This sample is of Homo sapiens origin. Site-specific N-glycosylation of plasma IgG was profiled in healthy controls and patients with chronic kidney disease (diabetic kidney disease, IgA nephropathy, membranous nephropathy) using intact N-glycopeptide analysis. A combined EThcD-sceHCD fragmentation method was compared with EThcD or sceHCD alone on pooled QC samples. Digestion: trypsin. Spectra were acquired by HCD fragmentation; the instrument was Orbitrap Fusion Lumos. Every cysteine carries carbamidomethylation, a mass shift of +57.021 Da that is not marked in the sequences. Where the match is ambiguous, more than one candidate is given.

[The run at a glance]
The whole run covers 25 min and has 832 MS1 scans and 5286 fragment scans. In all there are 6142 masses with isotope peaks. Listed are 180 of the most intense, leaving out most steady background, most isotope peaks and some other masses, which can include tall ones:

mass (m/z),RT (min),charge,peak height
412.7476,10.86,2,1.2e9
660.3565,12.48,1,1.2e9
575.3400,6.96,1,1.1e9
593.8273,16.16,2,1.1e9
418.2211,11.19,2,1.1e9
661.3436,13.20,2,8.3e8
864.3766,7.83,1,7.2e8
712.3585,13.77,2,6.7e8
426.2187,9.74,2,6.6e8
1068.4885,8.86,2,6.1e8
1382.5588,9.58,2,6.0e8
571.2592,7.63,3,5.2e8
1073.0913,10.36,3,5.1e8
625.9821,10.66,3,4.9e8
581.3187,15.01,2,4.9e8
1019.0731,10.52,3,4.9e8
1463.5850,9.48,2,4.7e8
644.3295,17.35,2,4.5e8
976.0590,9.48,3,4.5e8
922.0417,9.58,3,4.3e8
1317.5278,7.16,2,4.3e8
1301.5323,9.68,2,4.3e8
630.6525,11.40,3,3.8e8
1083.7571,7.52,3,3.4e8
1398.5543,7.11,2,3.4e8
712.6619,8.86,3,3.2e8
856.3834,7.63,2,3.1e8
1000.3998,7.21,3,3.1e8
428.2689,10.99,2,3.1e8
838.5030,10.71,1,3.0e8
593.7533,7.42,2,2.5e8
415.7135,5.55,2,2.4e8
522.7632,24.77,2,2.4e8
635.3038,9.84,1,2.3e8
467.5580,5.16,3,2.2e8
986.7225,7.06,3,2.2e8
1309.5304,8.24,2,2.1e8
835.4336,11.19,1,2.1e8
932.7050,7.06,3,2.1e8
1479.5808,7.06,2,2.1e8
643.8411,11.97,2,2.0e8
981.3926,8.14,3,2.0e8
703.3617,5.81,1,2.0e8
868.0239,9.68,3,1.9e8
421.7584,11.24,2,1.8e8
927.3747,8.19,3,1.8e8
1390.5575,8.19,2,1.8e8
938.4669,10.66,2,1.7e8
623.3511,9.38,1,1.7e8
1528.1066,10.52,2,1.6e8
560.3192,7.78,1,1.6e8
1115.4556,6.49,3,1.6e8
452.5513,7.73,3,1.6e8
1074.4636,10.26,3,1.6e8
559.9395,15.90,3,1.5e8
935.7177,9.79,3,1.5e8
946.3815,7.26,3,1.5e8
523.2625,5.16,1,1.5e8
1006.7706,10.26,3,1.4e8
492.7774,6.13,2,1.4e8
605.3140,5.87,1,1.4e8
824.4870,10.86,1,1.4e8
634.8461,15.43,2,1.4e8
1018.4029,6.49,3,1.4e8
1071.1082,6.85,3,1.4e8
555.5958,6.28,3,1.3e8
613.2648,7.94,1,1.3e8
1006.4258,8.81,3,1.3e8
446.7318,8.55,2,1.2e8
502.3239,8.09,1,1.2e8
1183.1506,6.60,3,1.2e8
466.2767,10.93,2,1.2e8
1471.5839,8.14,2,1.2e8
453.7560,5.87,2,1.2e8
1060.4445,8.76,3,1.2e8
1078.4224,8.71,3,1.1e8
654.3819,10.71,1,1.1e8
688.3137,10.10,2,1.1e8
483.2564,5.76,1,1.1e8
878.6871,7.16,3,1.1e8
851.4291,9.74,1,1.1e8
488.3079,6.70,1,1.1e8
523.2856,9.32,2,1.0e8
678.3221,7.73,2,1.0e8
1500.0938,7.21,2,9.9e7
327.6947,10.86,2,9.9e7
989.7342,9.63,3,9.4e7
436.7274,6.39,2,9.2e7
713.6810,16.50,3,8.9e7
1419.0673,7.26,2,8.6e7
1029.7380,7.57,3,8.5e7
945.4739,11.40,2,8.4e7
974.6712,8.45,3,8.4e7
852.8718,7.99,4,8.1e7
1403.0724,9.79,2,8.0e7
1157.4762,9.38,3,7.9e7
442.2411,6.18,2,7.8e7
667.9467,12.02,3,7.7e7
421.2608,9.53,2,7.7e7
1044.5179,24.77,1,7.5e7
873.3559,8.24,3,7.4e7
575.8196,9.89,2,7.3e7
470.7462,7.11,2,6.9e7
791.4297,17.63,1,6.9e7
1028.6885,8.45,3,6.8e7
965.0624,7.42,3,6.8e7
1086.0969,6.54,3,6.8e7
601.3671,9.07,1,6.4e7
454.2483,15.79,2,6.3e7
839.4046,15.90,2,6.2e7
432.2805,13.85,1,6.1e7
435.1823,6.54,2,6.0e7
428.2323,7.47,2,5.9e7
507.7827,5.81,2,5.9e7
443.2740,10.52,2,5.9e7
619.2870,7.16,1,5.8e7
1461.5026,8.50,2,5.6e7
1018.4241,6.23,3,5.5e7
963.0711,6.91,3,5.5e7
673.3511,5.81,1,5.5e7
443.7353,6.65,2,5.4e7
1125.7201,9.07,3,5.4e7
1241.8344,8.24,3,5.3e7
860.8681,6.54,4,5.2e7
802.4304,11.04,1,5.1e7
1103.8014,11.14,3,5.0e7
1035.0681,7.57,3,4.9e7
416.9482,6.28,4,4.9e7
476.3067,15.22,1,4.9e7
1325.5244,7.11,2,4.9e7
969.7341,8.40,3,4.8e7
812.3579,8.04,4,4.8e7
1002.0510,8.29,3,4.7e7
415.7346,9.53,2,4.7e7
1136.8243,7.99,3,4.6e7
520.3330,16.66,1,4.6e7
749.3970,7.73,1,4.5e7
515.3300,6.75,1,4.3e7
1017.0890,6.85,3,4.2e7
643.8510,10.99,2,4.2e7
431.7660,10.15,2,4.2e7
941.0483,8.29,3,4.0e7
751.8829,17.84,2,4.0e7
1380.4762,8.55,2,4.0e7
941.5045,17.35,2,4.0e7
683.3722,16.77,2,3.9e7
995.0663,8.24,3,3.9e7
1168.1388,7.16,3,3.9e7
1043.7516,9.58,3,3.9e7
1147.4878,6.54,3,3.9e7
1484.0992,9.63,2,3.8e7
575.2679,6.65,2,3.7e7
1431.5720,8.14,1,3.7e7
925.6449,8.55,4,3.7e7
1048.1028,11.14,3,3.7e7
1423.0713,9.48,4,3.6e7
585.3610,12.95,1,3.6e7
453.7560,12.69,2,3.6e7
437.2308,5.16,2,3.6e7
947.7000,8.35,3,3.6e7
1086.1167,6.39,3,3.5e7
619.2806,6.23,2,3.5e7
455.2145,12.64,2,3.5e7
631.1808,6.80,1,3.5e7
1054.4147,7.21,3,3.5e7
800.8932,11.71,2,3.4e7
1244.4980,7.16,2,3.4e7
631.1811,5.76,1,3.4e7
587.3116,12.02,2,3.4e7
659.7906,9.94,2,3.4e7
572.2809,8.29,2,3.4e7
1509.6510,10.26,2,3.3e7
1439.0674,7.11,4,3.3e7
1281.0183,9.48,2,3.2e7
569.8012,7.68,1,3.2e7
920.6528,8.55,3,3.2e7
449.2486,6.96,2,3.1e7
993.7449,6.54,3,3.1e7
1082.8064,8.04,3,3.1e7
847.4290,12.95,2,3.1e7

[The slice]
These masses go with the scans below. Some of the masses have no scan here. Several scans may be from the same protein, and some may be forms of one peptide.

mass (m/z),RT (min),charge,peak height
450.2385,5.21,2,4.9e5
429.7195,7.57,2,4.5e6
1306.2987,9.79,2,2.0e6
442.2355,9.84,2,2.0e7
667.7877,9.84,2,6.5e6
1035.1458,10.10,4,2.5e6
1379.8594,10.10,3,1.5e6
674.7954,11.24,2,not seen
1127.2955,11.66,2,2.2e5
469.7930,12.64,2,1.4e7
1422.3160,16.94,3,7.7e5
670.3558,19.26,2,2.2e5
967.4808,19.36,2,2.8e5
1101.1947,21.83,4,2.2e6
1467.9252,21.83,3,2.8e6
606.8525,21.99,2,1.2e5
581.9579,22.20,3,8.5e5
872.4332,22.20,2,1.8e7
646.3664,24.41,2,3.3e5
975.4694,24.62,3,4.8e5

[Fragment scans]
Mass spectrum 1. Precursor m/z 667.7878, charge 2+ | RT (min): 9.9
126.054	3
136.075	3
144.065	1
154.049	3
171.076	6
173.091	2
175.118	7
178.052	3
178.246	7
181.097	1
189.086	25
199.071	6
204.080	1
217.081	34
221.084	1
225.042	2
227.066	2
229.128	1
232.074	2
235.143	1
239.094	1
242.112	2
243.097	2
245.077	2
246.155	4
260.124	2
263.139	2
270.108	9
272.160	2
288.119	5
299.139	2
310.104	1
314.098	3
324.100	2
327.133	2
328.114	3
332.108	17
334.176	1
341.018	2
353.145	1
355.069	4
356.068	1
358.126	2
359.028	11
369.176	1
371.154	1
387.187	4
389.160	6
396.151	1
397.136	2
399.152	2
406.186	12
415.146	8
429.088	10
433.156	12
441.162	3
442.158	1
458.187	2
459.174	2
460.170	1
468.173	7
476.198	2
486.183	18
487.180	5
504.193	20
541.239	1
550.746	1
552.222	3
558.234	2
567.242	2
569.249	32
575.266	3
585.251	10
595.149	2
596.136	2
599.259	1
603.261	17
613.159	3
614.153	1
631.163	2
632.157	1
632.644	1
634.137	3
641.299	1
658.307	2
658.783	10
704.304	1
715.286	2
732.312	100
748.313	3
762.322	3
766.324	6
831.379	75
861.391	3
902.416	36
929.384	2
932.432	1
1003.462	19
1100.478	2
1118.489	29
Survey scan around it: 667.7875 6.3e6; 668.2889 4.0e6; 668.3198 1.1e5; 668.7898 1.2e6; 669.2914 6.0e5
Peak labels: y1 at 175.118, y2 at 246.155, y3 at 406.186, y4 at 569.249, y5 at 732.312, y6 at 831.379, y7 at 902.416, y8 at 1003.462, y9 at 1118.489, b2 at 217.081, b3 at 332.108, b4 at 433.156, b5 at 504.193, b6 at 603.261, b7 at 766.324, b8 at 929.384, y2-NH3 at 229.128, y3-NH3 at 389.160, y4-NH3 at 552.222, y5-NH3 at 715.286, y9-H2O at 1100.478, y9-H2O(2+) at 550.746, b2-H2O at 199.071, b3-H2O at 314.098, b4-H2O at 415.146, b5-H2O at 486.183, b6-H2O at 585.251, b7-H2O at 748.313, a2 at 189.086, a5 at 476.198, a6 at 575.266, parent-H2O(2+) at 658.783, internal TA at 173.091, internal CA-CO at 204.080, internal ED-H2O at 227.066, internal CA at 232.074, internal VY-CO at 235.143, internal ED at 245.077, internal VY at 263.139, internal DTA-H2O at 270.108, internal TAV at 272.160, internal DTA at 288.119, internal YY-CO at 299.139, internal YC at 324.100, internal YY at 327.133, internal AVY at 334.176, internal DTAV at 387.187, imm Y at 136.075
Interpretation: SEDTAVYYCAR, probability 0.99

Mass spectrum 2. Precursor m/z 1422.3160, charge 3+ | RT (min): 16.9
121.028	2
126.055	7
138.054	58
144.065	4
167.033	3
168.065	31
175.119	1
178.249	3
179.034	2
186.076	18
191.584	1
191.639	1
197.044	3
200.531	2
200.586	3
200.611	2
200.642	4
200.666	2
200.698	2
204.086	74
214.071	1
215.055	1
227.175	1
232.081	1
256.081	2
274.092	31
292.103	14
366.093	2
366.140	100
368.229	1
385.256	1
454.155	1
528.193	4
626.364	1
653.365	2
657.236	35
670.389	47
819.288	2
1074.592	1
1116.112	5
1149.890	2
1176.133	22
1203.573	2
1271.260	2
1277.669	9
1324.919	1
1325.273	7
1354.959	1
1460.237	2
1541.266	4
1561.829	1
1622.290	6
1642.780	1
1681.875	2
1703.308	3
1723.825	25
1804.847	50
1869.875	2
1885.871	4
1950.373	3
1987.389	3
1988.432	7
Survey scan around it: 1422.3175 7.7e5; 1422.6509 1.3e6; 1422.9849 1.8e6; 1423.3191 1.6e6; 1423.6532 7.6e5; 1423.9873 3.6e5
Peak labels: y1 at 175.119, y3 at 385.256, y6 at 670.389, b2 at 227.175, y3-NH3 at 368.229, y6-NH3 at 653.365, ox HexNAc fragment at 138.054, ox HexNAc fragment at 144.065, ox HexNAc-2H2O at 168.065, ox HexNAc-H2O at 186.076, ox HexNAc at 204.086, ox NeuAc-H2O at 274.092, ox NeuAc at 292.103, ox HexHexNAc at 366.140, ox Hex2HexNAc at 528.193, ox HexHexNAcNeuAc at 657.236, Y0(2+) at 1074.592, Y1(2+) at 1176.133, Y2(2+) at 1277.669
Interpretation: IIVPLNNREN[Glycan:HexNAc5Hex5NeuAc1]ISDPTSPLR, probability 0.90

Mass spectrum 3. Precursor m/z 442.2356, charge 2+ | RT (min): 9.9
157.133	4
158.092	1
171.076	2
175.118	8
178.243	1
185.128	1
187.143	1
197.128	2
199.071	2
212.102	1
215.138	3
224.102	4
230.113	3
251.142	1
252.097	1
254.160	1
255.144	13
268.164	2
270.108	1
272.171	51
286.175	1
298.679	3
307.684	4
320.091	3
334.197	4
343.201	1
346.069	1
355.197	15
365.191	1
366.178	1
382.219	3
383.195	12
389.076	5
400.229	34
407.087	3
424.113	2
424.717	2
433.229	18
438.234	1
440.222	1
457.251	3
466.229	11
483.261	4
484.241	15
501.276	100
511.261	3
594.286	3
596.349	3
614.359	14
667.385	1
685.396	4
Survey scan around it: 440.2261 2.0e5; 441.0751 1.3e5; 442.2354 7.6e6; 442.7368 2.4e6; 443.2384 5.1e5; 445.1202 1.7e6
Peak labels: none made
Interpretation: unassigned

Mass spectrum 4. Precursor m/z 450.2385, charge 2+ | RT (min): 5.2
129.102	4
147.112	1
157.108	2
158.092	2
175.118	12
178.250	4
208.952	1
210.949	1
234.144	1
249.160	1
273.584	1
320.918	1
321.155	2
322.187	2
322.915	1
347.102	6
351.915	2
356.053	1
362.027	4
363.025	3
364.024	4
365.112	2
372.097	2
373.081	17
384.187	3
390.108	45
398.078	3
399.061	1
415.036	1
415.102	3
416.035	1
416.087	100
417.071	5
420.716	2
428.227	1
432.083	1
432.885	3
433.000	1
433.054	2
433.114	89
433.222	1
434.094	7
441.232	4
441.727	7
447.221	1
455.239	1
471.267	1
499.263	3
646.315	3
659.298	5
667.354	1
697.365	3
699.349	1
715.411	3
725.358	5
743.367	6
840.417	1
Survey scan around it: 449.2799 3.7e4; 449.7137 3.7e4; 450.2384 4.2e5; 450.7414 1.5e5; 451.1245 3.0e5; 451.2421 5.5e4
Peak labels: y1 at 175.118, y6 at 646.315, y7 at 743.367, b7 at 725.358, y1-H2O at 157.108, y1-NH3 at 158.092, a7 at 697.365, parent-H2O(2+) at 441.232, parent-NH3(2+) at 441.727
Interpretation: RPSGVP[Oxidation]DR, probability 0.35

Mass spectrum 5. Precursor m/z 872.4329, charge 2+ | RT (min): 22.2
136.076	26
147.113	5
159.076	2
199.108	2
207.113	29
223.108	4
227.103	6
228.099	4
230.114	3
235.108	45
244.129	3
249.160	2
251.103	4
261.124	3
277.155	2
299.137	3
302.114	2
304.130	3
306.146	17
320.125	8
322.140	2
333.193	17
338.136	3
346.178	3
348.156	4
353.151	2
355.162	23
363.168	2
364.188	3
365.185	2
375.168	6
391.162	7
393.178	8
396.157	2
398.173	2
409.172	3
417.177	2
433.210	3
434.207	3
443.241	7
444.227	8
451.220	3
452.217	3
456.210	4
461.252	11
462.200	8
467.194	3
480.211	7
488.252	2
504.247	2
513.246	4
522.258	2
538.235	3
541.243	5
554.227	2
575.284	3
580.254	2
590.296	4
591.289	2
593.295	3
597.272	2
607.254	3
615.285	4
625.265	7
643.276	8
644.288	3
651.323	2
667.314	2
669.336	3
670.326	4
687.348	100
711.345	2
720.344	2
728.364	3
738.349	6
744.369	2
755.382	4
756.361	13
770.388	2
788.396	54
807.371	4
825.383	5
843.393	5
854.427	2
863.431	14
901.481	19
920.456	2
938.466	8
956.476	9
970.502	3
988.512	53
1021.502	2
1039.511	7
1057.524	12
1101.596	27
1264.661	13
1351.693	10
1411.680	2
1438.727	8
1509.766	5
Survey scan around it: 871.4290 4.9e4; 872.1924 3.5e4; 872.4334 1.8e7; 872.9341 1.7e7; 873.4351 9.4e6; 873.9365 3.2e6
Peak labels: y1 at 147.113, y2 at 333.193, y3 at 461.252, y4 at 590.296, y5 at 687.348, y6 at 788.396, y7 at 901.481, y8 at 988.512, y9 at 1101.596, y10 at 1264.661, y11 at 1351.693, y12 at 1438.727, y13 at 1509.766, y13(2+) at 755.382, b2 at 235.108, b3 at 306.146, b4 at 393.178, b5 at 480.211, b6 at 643.276, b7 at 756.361, b8 at 843.393, b9 at 956.476, b10 at 1057.524, b13 at 1411.680, y3-H2O at 443.241, y3-NH3 at 444.227, y5-H2O at 669.336, y5-NH3 at 670.326, y6-H2O at 770.388, y8-H2O at 970.502, b4-H2O at 375.168, b5-H2O at 462.200, b6-H2O at 625.265, b7-H2O at 738.349, b8-H2O at 825.383, b9-H2O at 938.466, b10-H2O at 1039.511, a2 at 207.113, a4 at 365.185, a5 at 452.217, a7 at 728.364, parent-H2O(2+) at 863.431, internal AS at 159.076, internal TP at 199.108, internal SY-CO at 223.108, internal PE at 227.103, internal AAS at 230.114, internal YL-CO at 249.160, internal SY at 251.103, internal YL at 277.155, internal SSY-H2O at 320.125, internal SSY at 338.136, internal SYL-H2O at 346.178, internal PEQ at 355.162, internal SYL at 364.188, internal ASSY at 409.172, internal SSYL at 451.220, internal TPEQ at 456.210, internal PEQW at 541.243, imm Y at 136.076
Interpretation: YAASSYLSLTPEQWK, probability 0.99

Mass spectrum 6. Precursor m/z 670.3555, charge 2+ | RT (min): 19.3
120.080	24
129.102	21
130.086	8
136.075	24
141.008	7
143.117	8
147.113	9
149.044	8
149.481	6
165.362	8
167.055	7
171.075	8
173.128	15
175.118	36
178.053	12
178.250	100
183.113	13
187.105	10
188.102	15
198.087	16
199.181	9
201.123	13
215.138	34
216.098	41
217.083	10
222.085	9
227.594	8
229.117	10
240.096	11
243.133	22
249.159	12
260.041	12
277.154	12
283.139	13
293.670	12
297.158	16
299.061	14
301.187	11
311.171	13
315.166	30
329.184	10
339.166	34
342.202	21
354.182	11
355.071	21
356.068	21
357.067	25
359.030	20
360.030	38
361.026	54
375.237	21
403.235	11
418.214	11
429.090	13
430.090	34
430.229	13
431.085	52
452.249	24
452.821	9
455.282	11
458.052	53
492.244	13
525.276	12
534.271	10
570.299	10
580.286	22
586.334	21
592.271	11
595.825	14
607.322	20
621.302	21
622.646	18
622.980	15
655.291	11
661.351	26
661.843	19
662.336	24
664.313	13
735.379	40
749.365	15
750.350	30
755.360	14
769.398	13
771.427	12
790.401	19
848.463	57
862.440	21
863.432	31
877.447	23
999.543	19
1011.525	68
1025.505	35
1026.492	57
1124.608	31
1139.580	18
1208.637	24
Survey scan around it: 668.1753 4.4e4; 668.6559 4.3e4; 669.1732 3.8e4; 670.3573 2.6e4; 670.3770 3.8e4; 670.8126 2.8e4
Peak labels: none made
Interpretation: not identified

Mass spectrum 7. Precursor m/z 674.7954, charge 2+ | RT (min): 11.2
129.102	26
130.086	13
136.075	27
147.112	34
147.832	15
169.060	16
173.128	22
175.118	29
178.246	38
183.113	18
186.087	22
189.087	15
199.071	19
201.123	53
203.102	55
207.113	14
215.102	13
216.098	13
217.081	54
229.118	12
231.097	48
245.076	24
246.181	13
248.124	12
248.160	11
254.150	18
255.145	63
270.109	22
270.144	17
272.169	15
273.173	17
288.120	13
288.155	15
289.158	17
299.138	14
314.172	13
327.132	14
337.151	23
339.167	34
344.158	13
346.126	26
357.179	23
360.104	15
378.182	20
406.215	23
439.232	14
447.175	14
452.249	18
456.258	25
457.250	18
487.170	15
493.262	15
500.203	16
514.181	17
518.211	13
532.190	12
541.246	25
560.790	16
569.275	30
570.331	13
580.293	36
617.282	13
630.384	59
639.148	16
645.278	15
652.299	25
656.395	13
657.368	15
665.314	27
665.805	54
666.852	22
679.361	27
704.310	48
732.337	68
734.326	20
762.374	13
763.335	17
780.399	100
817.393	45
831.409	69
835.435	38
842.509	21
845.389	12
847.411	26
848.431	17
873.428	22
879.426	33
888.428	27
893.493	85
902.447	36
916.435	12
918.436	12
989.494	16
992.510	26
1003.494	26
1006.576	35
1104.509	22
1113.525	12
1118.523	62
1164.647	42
Peak labels: none made
Interpretation: unknown

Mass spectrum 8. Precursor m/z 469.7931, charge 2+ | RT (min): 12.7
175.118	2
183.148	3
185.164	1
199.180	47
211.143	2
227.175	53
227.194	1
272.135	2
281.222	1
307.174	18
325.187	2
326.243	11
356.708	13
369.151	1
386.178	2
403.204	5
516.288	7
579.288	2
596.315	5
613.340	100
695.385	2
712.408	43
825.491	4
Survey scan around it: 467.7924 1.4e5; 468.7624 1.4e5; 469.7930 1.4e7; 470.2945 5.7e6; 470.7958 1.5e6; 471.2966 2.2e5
Peak labels: y1 at 175.118, y3 at 403.204, y4 at 516.288, y5 at 613.340, y5(2+) at 307.174, y6 at 712.408, y6(2+) at 356.708, y7 at 825.491, b2 at 227.175, b3 at 326.243, y2-NH3 at 272.135, y3-NH3 at 386.178, y5-NH3 at 596.315, y6-NH3 at 695.385, a2 at 199.180, internal PL-CO at 183.148, internal PL at 211.143, internal PLN at 325.187
Interpretation: IIVPLNNR, probability 0.99

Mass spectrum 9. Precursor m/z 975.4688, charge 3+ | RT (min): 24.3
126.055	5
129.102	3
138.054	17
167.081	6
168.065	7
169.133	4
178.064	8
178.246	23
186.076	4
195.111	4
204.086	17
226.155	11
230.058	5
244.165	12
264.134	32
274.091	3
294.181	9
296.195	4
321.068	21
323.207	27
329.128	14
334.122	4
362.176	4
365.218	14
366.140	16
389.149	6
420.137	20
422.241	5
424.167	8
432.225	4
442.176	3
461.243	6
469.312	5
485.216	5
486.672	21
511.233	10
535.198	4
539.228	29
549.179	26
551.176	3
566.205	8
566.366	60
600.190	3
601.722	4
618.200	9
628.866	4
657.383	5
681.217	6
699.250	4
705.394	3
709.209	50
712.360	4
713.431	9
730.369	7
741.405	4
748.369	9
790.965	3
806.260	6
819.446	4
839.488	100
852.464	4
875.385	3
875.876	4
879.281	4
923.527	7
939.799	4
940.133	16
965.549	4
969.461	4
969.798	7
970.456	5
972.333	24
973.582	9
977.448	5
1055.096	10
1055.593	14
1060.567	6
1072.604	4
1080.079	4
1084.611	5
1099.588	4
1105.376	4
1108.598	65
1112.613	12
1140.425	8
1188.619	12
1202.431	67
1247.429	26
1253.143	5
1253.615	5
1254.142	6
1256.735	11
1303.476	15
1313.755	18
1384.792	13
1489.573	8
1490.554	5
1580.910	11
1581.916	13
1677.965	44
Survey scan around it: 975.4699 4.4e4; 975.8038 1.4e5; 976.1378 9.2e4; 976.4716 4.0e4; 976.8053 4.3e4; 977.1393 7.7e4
Peak labels: y2 at 244.165, y4 at 469.312, y5 at 566.366, y6 at 713.431, y8 at 973.582, y11 at 1256.735, y11(2+) at 628.866, y12 at 1313.755, y12(2+) at 657.383, y13 at 1384.792, y15 at 1580.910, y15(2+) at 790.965, y16 at 1677.965, y16(2+) at 839.488, y18(2+) at 923.527, y21(2+) at 1108.598, y22(2+) at 1188.619, y23(2+) at 1253.143, b2 at 321.068, b3 at 420.137, b4 at 549.179, b5 at 709.209, b6 at 806.260, b10 at 1247.429, y1-H2O at 129.102, y2-H2O at 226.155, y21-H2O(2+) at 1099.588, a5 at 681.217, parent-H2O(3+) at 969.461, parent-NH3(3+) at 969.798, internal PP at 195.111, internal PPV at 294.181, internal PPK at 323.207, internal CPA at 329.128, internal APPV at 365.218, internal CVE at 389.149, internal PPVAG at 422.241, internal P[Oxidation]CPA at 442.176, internal PP[Oxidation]CPA at 539.228, y15 iso1 at 1581.916
Interpretation: CCVECPP[Oxidation]CPAPPVAGPSVFLFPPKPK, probability 0.60; or CCVECP[Oxidation]PCPAPPVAGPSVFLFPPKPK, probability 0.10; or CCVECPPCP[Oxidation]APPVAGPSVFLFPPKPK, probability 0.05

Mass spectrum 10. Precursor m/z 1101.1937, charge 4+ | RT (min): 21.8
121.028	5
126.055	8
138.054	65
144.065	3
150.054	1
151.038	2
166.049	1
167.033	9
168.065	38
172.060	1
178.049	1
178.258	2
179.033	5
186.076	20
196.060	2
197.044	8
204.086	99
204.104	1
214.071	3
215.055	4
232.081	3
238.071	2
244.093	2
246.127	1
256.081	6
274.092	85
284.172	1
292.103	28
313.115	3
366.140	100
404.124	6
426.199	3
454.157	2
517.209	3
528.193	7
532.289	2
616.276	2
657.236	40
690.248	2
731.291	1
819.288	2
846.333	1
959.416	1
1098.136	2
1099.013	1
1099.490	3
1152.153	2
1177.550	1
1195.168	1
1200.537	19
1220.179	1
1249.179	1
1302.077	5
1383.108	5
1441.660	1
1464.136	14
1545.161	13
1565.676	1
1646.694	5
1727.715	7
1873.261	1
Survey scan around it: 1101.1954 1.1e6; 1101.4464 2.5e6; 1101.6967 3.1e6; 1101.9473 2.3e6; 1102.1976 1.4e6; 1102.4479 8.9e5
Peak labels: y2 at 284.172, y4 at 532.289, b2 at 244.093, b3 at 404.124, b4 at 517.209, b5 at 616.276, b7 at 846.333, b8 at 959.416, ox HexNAc fragment at 138.054, ox HexNAc fragment at 144.065, ox HexNAc-2H2O at 168.065, ox HexNAc-H2O at 186.076, ox HexNAc at 204.086, ox NeuAc-H2O at 274.092, ox NeuAc at 292.103, ox HexHexNAc at 366.140, ox Hex2HexNAc at 528.193, ox HexHexNAcNeuAc at 657.236, Y1(2+) at 1200.537, Y2(2+) at 1302.077, Y3(2+) at 1383.108, Y4(2+) at 1464.136, Y5(2+) at 1545.161
Interpretation: DQCIVDDITYNVN[Glycan:HexNAc4Hex5NeuAc2]DTFHK, probability 0.90

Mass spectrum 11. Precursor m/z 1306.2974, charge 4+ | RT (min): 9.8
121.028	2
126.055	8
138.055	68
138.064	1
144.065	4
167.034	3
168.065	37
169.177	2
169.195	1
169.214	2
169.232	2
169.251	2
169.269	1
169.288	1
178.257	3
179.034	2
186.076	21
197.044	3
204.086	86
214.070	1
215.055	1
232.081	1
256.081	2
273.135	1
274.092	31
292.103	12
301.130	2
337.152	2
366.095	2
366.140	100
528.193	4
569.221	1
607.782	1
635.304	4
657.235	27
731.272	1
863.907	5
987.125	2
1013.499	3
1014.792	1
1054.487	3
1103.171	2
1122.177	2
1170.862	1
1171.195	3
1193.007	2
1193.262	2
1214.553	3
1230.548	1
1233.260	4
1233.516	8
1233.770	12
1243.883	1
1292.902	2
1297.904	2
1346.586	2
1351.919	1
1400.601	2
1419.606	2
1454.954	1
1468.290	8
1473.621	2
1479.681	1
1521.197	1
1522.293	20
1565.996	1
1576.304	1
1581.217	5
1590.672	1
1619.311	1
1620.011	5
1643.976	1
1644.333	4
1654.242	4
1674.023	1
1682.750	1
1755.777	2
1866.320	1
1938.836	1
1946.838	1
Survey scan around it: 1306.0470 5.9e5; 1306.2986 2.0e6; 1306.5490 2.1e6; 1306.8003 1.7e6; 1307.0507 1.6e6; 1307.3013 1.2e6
Peak labels: none made
Interpretation: unknown

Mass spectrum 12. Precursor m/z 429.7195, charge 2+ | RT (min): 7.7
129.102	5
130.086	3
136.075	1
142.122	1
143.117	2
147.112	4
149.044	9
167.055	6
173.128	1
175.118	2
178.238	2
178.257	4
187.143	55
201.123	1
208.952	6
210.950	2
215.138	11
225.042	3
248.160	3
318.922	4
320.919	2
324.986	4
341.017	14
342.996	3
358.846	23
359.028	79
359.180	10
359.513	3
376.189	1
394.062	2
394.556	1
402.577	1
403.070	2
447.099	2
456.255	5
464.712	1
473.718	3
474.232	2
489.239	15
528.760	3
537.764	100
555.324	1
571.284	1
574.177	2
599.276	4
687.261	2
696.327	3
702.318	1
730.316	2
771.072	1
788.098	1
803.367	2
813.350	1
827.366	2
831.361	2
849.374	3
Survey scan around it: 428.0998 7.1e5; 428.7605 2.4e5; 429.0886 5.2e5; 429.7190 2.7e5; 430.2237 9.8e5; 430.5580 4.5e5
Peak labels: y1 at 175.118, y4 at 456.255, y5 at 555.324
Interpretation: SDTVPSPR, probability 0.45

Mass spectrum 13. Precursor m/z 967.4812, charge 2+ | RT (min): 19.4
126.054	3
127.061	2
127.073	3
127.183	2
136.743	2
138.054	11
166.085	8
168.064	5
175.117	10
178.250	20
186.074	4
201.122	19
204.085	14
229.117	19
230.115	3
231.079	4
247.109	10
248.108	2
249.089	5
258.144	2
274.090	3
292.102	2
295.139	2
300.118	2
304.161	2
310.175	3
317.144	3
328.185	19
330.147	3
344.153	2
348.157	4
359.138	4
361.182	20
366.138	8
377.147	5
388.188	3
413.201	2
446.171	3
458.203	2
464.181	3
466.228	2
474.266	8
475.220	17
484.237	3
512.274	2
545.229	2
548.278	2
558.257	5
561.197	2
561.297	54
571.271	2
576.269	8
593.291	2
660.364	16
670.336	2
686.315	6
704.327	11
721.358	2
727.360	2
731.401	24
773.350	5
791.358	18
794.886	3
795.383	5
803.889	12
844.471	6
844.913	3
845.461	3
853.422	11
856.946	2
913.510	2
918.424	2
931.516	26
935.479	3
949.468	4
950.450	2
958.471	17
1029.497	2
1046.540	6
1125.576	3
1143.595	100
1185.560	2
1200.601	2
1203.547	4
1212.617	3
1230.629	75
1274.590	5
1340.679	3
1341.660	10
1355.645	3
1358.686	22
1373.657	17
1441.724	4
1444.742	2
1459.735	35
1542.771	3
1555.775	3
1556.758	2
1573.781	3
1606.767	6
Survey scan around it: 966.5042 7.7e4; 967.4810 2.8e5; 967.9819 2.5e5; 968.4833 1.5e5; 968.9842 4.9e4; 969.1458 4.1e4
Peak labels: y1 at 175.117, y2 at 304.161, y3 at 361.182, y4 at 474.266, y5 at 561.297, y6 at 660.364, y7 at 731.401, y9 at 931.516, y10 at 1046.540, y11 at 1143.595, y12 at 1230.629, y13 at 1358.686, y14 at 1459.735, y15 at 1606.767, y15(2+) at 803.889, y16(2+) at 853.422, b2 at 229.117, b3 at 328.185, b4 at 475.220, b5 at 576.269, b6 at 704.327, b7 at 791.358, b11 at 1203.547, b12 at 1274.590, b13 at 1373.657, b15 at 1573.781, y3-NH3 at 344.153, y9-H2O at 913.510, y11-H2O at 1125.576, y12-H2O at 1212.617, y13-H2O at 1340.679, y13-NH3 at 1341.660, y14-H2O at 1441.724, y14-H2O(2+) at 721.358, y15-CH4SO at 1542.771, y15-H2O(2+) at 794.886, y16-NH3(2+) at 844.913, b3-H2O at 310.175, b5-H2O at 558.257, b6-H2O at 686.315, b7-CH4SO at 727.360, b7-H2O at 773.350, b13-H2O at 1355.645, b15-H2O at 1555.775, b15-NH3 at 1556.758, a2 at 201.122, parent-CH4SO(2+) at 935.479, parent-H2O(2+) at 958.471, internal M[Oxidation]T-H2O at 231.079, internal VM[Oxidation] at 247.109, internal M[Oxidation]T at 249.089, internal AVS at 258.144, internal SPD at 300.118, internal TQS at 317.144, internal VM[Oxidation]T-H2O at 330.147, internal VM[Oxidation]T at 348.157, internal M[Oxidation]TQ-H2O at 359.138, internal M[Oxidation]TQ at 377.147, internal PDSL at 413.201, internal M[Oxidation]TQS at 464.181, internal PDSLA at 484.237, y15-H2O(2+) iso1 at 795.383
Interpretation: DIVM[Oxidation]TQSPDSLAVSLGER, probability 0.99

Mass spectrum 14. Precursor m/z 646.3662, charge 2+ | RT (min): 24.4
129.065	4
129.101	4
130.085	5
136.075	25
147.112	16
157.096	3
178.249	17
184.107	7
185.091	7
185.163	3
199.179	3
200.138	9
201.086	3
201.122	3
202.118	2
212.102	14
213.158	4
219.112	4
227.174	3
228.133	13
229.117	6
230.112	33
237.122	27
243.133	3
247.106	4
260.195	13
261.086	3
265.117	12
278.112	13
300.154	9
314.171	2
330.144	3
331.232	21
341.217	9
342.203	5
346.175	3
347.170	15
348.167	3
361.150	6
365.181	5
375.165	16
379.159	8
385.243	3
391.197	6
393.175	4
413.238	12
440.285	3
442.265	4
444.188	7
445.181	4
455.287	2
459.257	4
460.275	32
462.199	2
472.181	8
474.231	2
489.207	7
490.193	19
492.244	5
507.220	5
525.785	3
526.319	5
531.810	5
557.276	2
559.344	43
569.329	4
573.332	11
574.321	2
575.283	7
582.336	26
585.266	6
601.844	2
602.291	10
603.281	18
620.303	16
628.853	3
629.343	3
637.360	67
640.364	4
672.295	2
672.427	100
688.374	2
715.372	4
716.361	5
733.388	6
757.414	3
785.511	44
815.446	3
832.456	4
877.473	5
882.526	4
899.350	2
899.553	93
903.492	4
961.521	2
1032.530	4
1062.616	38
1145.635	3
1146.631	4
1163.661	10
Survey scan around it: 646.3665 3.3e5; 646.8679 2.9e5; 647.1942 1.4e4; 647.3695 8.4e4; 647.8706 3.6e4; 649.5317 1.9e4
Peak labels: none made
Interpretation: not identified

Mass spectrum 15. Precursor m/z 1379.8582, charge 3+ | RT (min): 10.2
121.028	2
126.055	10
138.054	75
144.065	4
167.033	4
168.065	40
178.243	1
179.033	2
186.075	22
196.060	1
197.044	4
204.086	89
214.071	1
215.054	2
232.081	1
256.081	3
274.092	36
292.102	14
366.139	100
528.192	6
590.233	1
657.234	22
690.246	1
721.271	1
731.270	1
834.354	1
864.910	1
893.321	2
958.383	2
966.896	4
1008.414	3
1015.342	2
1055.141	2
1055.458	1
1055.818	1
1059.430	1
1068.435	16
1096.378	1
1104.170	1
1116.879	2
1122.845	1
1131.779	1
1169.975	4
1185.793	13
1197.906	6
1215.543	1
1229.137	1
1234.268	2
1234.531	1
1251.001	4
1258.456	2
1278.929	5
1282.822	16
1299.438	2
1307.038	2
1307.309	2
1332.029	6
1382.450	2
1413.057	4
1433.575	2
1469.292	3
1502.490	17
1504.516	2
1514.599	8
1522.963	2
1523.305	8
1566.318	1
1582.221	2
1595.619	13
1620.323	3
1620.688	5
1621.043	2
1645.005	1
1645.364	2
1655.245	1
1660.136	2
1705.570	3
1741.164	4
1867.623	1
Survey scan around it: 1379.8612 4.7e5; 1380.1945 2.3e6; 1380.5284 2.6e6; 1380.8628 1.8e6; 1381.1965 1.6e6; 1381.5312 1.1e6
Peak labels: b5 at 590.233, b6 at 721.271, b7 at 834.354, ox HexNAc fragment at 138.054, ox HexNAc fragment at 144.065, ox HexNAc-2H2O at 168.065, ox HexNAc-H2O at 186.075, ox HexNAc at 204.086, ox NeuAc-H2O at 274.092, ox NeuAc at 292.102, ox HexHexNAc at 366.139, ox Hex2HexNAc at 528.192, ox HexHexNAcNeuAc at 657.234, Y0(2+) at 966.896, Y1(2+) at 1068.435, Y2(2+) at 1169.975, Y3(2+) at 1251.001, Y4(2+) at 1332.029, Y5(2+) at 1413.057
Interpretation: HEEGHMLN[Glycan:HexNAc4Hex5NeuAc2]CTCFGQGR, probability 0.90

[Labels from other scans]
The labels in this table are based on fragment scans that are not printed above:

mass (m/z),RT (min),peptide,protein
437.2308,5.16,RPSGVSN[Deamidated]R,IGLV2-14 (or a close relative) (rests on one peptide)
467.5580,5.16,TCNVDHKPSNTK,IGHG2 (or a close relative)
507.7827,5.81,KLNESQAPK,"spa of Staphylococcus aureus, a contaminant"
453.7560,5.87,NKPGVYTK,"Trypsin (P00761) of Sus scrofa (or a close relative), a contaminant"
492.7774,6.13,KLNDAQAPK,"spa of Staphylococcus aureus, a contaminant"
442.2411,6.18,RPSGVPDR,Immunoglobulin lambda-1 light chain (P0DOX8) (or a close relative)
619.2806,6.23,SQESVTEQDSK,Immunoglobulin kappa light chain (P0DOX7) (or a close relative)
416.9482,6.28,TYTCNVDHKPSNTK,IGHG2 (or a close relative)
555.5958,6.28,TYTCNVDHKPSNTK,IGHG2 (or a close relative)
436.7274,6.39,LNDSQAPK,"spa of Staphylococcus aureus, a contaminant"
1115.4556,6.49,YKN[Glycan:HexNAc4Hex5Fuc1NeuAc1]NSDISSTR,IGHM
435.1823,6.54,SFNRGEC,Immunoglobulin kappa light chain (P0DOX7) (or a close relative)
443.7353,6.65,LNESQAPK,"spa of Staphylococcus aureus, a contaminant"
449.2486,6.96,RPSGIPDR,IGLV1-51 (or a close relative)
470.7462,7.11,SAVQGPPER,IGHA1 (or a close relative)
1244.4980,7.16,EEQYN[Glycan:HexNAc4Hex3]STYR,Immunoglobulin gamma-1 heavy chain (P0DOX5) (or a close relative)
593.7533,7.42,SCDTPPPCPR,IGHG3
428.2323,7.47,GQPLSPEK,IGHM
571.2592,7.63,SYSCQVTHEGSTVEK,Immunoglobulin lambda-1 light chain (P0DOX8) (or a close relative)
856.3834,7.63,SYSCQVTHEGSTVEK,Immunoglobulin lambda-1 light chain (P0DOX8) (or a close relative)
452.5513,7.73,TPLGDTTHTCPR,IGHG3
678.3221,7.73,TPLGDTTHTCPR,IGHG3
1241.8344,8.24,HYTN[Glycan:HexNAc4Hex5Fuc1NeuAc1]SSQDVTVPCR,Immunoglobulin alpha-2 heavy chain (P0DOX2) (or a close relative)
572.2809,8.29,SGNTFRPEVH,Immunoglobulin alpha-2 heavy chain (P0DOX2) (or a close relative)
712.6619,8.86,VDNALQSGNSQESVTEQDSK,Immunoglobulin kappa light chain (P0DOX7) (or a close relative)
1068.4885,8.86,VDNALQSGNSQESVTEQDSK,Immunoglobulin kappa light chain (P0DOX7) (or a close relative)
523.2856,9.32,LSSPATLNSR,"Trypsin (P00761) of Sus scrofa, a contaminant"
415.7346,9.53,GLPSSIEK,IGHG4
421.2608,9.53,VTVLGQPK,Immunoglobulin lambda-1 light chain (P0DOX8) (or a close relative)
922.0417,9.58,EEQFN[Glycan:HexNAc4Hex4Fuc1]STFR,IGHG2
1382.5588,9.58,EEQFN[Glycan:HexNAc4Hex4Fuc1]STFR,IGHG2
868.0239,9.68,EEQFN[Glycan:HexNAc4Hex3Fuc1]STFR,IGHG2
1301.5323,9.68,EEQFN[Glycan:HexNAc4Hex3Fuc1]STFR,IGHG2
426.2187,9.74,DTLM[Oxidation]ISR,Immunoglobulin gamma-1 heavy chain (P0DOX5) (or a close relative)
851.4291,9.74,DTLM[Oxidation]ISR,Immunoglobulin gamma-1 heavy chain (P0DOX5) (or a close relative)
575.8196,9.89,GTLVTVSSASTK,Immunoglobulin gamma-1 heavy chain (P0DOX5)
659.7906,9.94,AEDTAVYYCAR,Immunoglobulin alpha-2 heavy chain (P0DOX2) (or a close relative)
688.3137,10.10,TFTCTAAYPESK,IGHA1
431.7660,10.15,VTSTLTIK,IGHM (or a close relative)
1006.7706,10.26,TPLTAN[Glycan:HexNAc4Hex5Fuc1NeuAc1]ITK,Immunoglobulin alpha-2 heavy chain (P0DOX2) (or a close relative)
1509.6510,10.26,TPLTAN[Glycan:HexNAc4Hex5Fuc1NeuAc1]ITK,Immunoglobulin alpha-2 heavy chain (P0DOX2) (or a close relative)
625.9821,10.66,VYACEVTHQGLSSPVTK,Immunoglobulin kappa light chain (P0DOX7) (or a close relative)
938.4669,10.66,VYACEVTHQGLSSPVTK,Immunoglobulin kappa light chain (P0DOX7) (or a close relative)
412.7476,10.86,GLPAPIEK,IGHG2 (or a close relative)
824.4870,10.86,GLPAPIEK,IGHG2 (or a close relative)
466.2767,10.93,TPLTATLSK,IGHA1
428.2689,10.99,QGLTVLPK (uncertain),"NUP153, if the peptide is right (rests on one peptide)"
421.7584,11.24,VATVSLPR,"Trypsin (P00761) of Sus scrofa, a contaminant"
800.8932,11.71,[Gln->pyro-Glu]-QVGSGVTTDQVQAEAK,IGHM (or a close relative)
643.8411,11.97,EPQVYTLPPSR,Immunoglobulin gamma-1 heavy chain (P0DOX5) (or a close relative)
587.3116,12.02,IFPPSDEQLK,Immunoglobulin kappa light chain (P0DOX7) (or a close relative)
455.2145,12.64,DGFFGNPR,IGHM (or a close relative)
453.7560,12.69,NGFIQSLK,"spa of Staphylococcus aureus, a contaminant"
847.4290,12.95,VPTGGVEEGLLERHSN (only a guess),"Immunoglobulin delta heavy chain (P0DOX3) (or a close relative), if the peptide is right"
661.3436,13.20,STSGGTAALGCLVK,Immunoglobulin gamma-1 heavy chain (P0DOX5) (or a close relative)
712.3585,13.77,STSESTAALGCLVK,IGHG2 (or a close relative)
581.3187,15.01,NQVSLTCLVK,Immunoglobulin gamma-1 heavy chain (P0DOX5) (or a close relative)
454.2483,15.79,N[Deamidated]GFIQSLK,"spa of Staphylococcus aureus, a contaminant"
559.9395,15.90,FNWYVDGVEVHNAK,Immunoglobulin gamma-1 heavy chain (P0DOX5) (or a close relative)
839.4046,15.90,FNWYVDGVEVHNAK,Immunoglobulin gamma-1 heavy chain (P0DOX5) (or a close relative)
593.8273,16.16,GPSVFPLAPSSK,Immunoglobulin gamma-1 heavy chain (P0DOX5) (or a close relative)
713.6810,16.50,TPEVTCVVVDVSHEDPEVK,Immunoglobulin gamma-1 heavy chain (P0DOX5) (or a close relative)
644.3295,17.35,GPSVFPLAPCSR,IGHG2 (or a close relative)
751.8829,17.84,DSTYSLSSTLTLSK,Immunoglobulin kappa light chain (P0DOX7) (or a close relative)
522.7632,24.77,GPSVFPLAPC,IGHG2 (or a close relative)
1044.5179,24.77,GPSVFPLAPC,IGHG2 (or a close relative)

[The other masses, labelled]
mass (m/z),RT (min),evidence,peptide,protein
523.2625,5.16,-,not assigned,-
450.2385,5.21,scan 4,RPSGVP[Oxidation]DR (only a guess),"Immunoglobulin lambda-1 light chain (P0DOX8) (or a close relative), if the peptide is right"
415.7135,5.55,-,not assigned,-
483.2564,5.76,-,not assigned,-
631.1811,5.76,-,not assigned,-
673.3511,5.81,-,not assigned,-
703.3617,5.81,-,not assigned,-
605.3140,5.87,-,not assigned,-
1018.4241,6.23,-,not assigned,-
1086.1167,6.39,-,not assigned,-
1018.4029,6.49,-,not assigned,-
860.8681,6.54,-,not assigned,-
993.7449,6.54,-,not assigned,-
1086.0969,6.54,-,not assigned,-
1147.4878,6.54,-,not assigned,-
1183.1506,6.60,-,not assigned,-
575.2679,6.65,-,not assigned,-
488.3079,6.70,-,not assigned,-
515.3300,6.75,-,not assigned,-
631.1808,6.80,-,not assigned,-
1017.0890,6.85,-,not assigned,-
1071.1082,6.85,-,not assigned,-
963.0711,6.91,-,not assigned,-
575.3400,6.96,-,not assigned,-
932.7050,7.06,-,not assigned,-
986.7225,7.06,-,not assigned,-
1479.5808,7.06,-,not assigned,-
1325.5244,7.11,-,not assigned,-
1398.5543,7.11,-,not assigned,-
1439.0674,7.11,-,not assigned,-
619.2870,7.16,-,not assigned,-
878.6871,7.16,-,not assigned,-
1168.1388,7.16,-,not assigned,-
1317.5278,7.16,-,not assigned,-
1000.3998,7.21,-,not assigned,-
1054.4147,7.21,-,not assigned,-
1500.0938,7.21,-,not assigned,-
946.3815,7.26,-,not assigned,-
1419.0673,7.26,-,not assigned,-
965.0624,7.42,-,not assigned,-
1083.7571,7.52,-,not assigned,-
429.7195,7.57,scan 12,SDTVPSPR (only a guess),"FN1, if the peptide is right"
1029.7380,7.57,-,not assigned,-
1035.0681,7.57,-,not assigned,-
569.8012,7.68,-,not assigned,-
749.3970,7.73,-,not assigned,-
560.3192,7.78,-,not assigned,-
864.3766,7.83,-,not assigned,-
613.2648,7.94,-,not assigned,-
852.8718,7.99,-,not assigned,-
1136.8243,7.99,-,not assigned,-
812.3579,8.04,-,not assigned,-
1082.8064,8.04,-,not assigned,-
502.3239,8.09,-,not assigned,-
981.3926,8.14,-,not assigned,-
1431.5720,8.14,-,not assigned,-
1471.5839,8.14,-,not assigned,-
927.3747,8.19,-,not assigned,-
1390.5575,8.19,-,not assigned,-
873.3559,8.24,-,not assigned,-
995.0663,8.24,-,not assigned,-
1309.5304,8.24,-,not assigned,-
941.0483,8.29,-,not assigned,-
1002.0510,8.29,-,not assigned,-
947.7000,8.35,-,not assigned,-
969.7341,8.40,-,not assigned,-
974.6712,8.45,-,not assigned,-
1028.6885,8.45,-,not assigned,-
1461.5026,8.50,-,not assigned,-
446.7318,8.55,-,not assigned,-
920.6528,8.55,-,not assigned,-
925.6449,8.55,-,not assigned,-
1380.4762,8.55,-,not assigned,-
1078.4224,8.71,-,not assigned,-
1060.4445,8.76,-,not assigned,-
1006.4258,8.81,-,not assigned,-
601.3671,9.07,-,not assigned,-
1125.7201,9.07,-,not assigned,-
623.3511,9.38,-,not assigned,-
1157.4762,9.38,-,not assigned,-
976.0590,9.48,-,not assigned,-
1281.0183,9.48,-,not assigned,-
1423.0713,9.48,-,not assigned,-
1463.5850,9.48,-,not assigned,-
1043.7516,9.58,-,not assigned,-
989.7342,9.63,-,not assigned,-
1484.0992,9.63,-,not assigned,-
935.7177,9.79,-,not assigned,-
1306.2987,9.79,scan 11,not assigned,-
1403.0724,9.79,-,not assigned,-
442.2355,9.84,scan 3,not assigned,-
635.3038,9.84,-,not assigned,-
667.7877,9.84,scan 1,SEDTAVYYCAR,IGHV1-69D (or a close relative)
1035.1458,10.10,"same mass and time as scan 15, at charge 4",HEEGHMLN[Glycan:HexNAc4Hex5NeuAc2]CTCFGQGR,FN1
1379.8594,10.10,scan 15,HEEGHMLN[Glycan:HexNAc4Hex5NeuAc2]CTCFGQGR,FN1
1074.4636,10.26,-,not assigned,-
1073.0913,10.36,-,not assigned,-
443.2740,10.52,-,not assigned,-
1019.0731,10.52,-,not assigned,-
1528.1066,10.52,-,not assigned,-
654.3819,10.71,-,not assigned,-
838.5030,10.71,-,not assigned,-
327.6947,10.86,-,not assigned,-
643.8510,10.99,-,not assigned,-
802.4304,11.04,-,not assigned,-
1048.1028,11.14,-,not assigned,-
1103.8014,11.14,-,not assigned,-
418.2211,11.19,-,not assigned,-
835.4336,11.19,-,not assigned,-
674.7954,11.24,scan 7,not assigned,-
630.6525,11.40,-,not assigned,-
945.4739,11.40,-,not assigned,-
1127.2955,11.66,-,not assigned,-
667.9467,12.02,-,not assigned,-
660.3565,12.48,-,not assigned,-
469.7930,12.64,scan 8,IIVPLNNR,JCHAIN
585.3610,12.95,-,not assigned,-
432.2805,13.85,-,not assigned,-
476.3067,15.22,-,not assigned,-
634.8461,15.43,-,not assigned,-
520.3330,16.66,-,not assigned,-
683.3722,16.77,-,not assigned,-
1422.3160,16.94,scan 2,IIVPLNNREN[Glycan:HexNAc5Hex5NeuAc1]ISDPTSPLR,JCHAIN
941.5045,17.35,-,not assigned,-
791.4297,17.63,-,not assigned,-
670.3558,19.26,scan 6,not assigned,-
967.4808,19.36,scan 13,DIVM[Oxidation]TQSPDSLAVSLGER,IGKV4-1
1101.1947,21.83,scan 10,DQCIVDDITYNVN[Glycan:HexNAc4Hex5NeuAc2]DTFHK,FN1
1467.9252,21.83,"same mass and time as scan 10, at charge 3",DQCIVDDITYNVN[Glycan:HexNAc4Hex5NeuAc2]DTFHK,FN1
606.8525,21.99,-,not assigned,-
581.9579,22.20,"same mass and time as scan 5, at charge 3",YAASSYLSLTPEQWK,Immunoglobulin lambda-1 light chain (P0DOX8) (or a close relative)
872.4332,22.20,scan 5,YAASSYLSLTPEQWK,Immunoglobulin lambda-1 light chain (P0DOX8) (or a close relative)
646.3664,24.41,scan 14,not assigned,-
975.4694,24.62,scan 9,CCVECPP[Oxidation]CPAPPVAGPSVFLFPPKPK (uncertain),"IGHG2, if the peptide is right"

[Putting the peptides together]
- Scans 2 and 8: 2 peptides of Immunoglobulin J chain (JCHAIN, P01591). These scans cover residues 62-80 of its 159 residues.
- Scans 10 and 15: 2 peptides of Fibronectin (FN1, P02751). These scans cover residues 516-533 and 535-550 of its 2477 residues. Scan 12 may belong here too.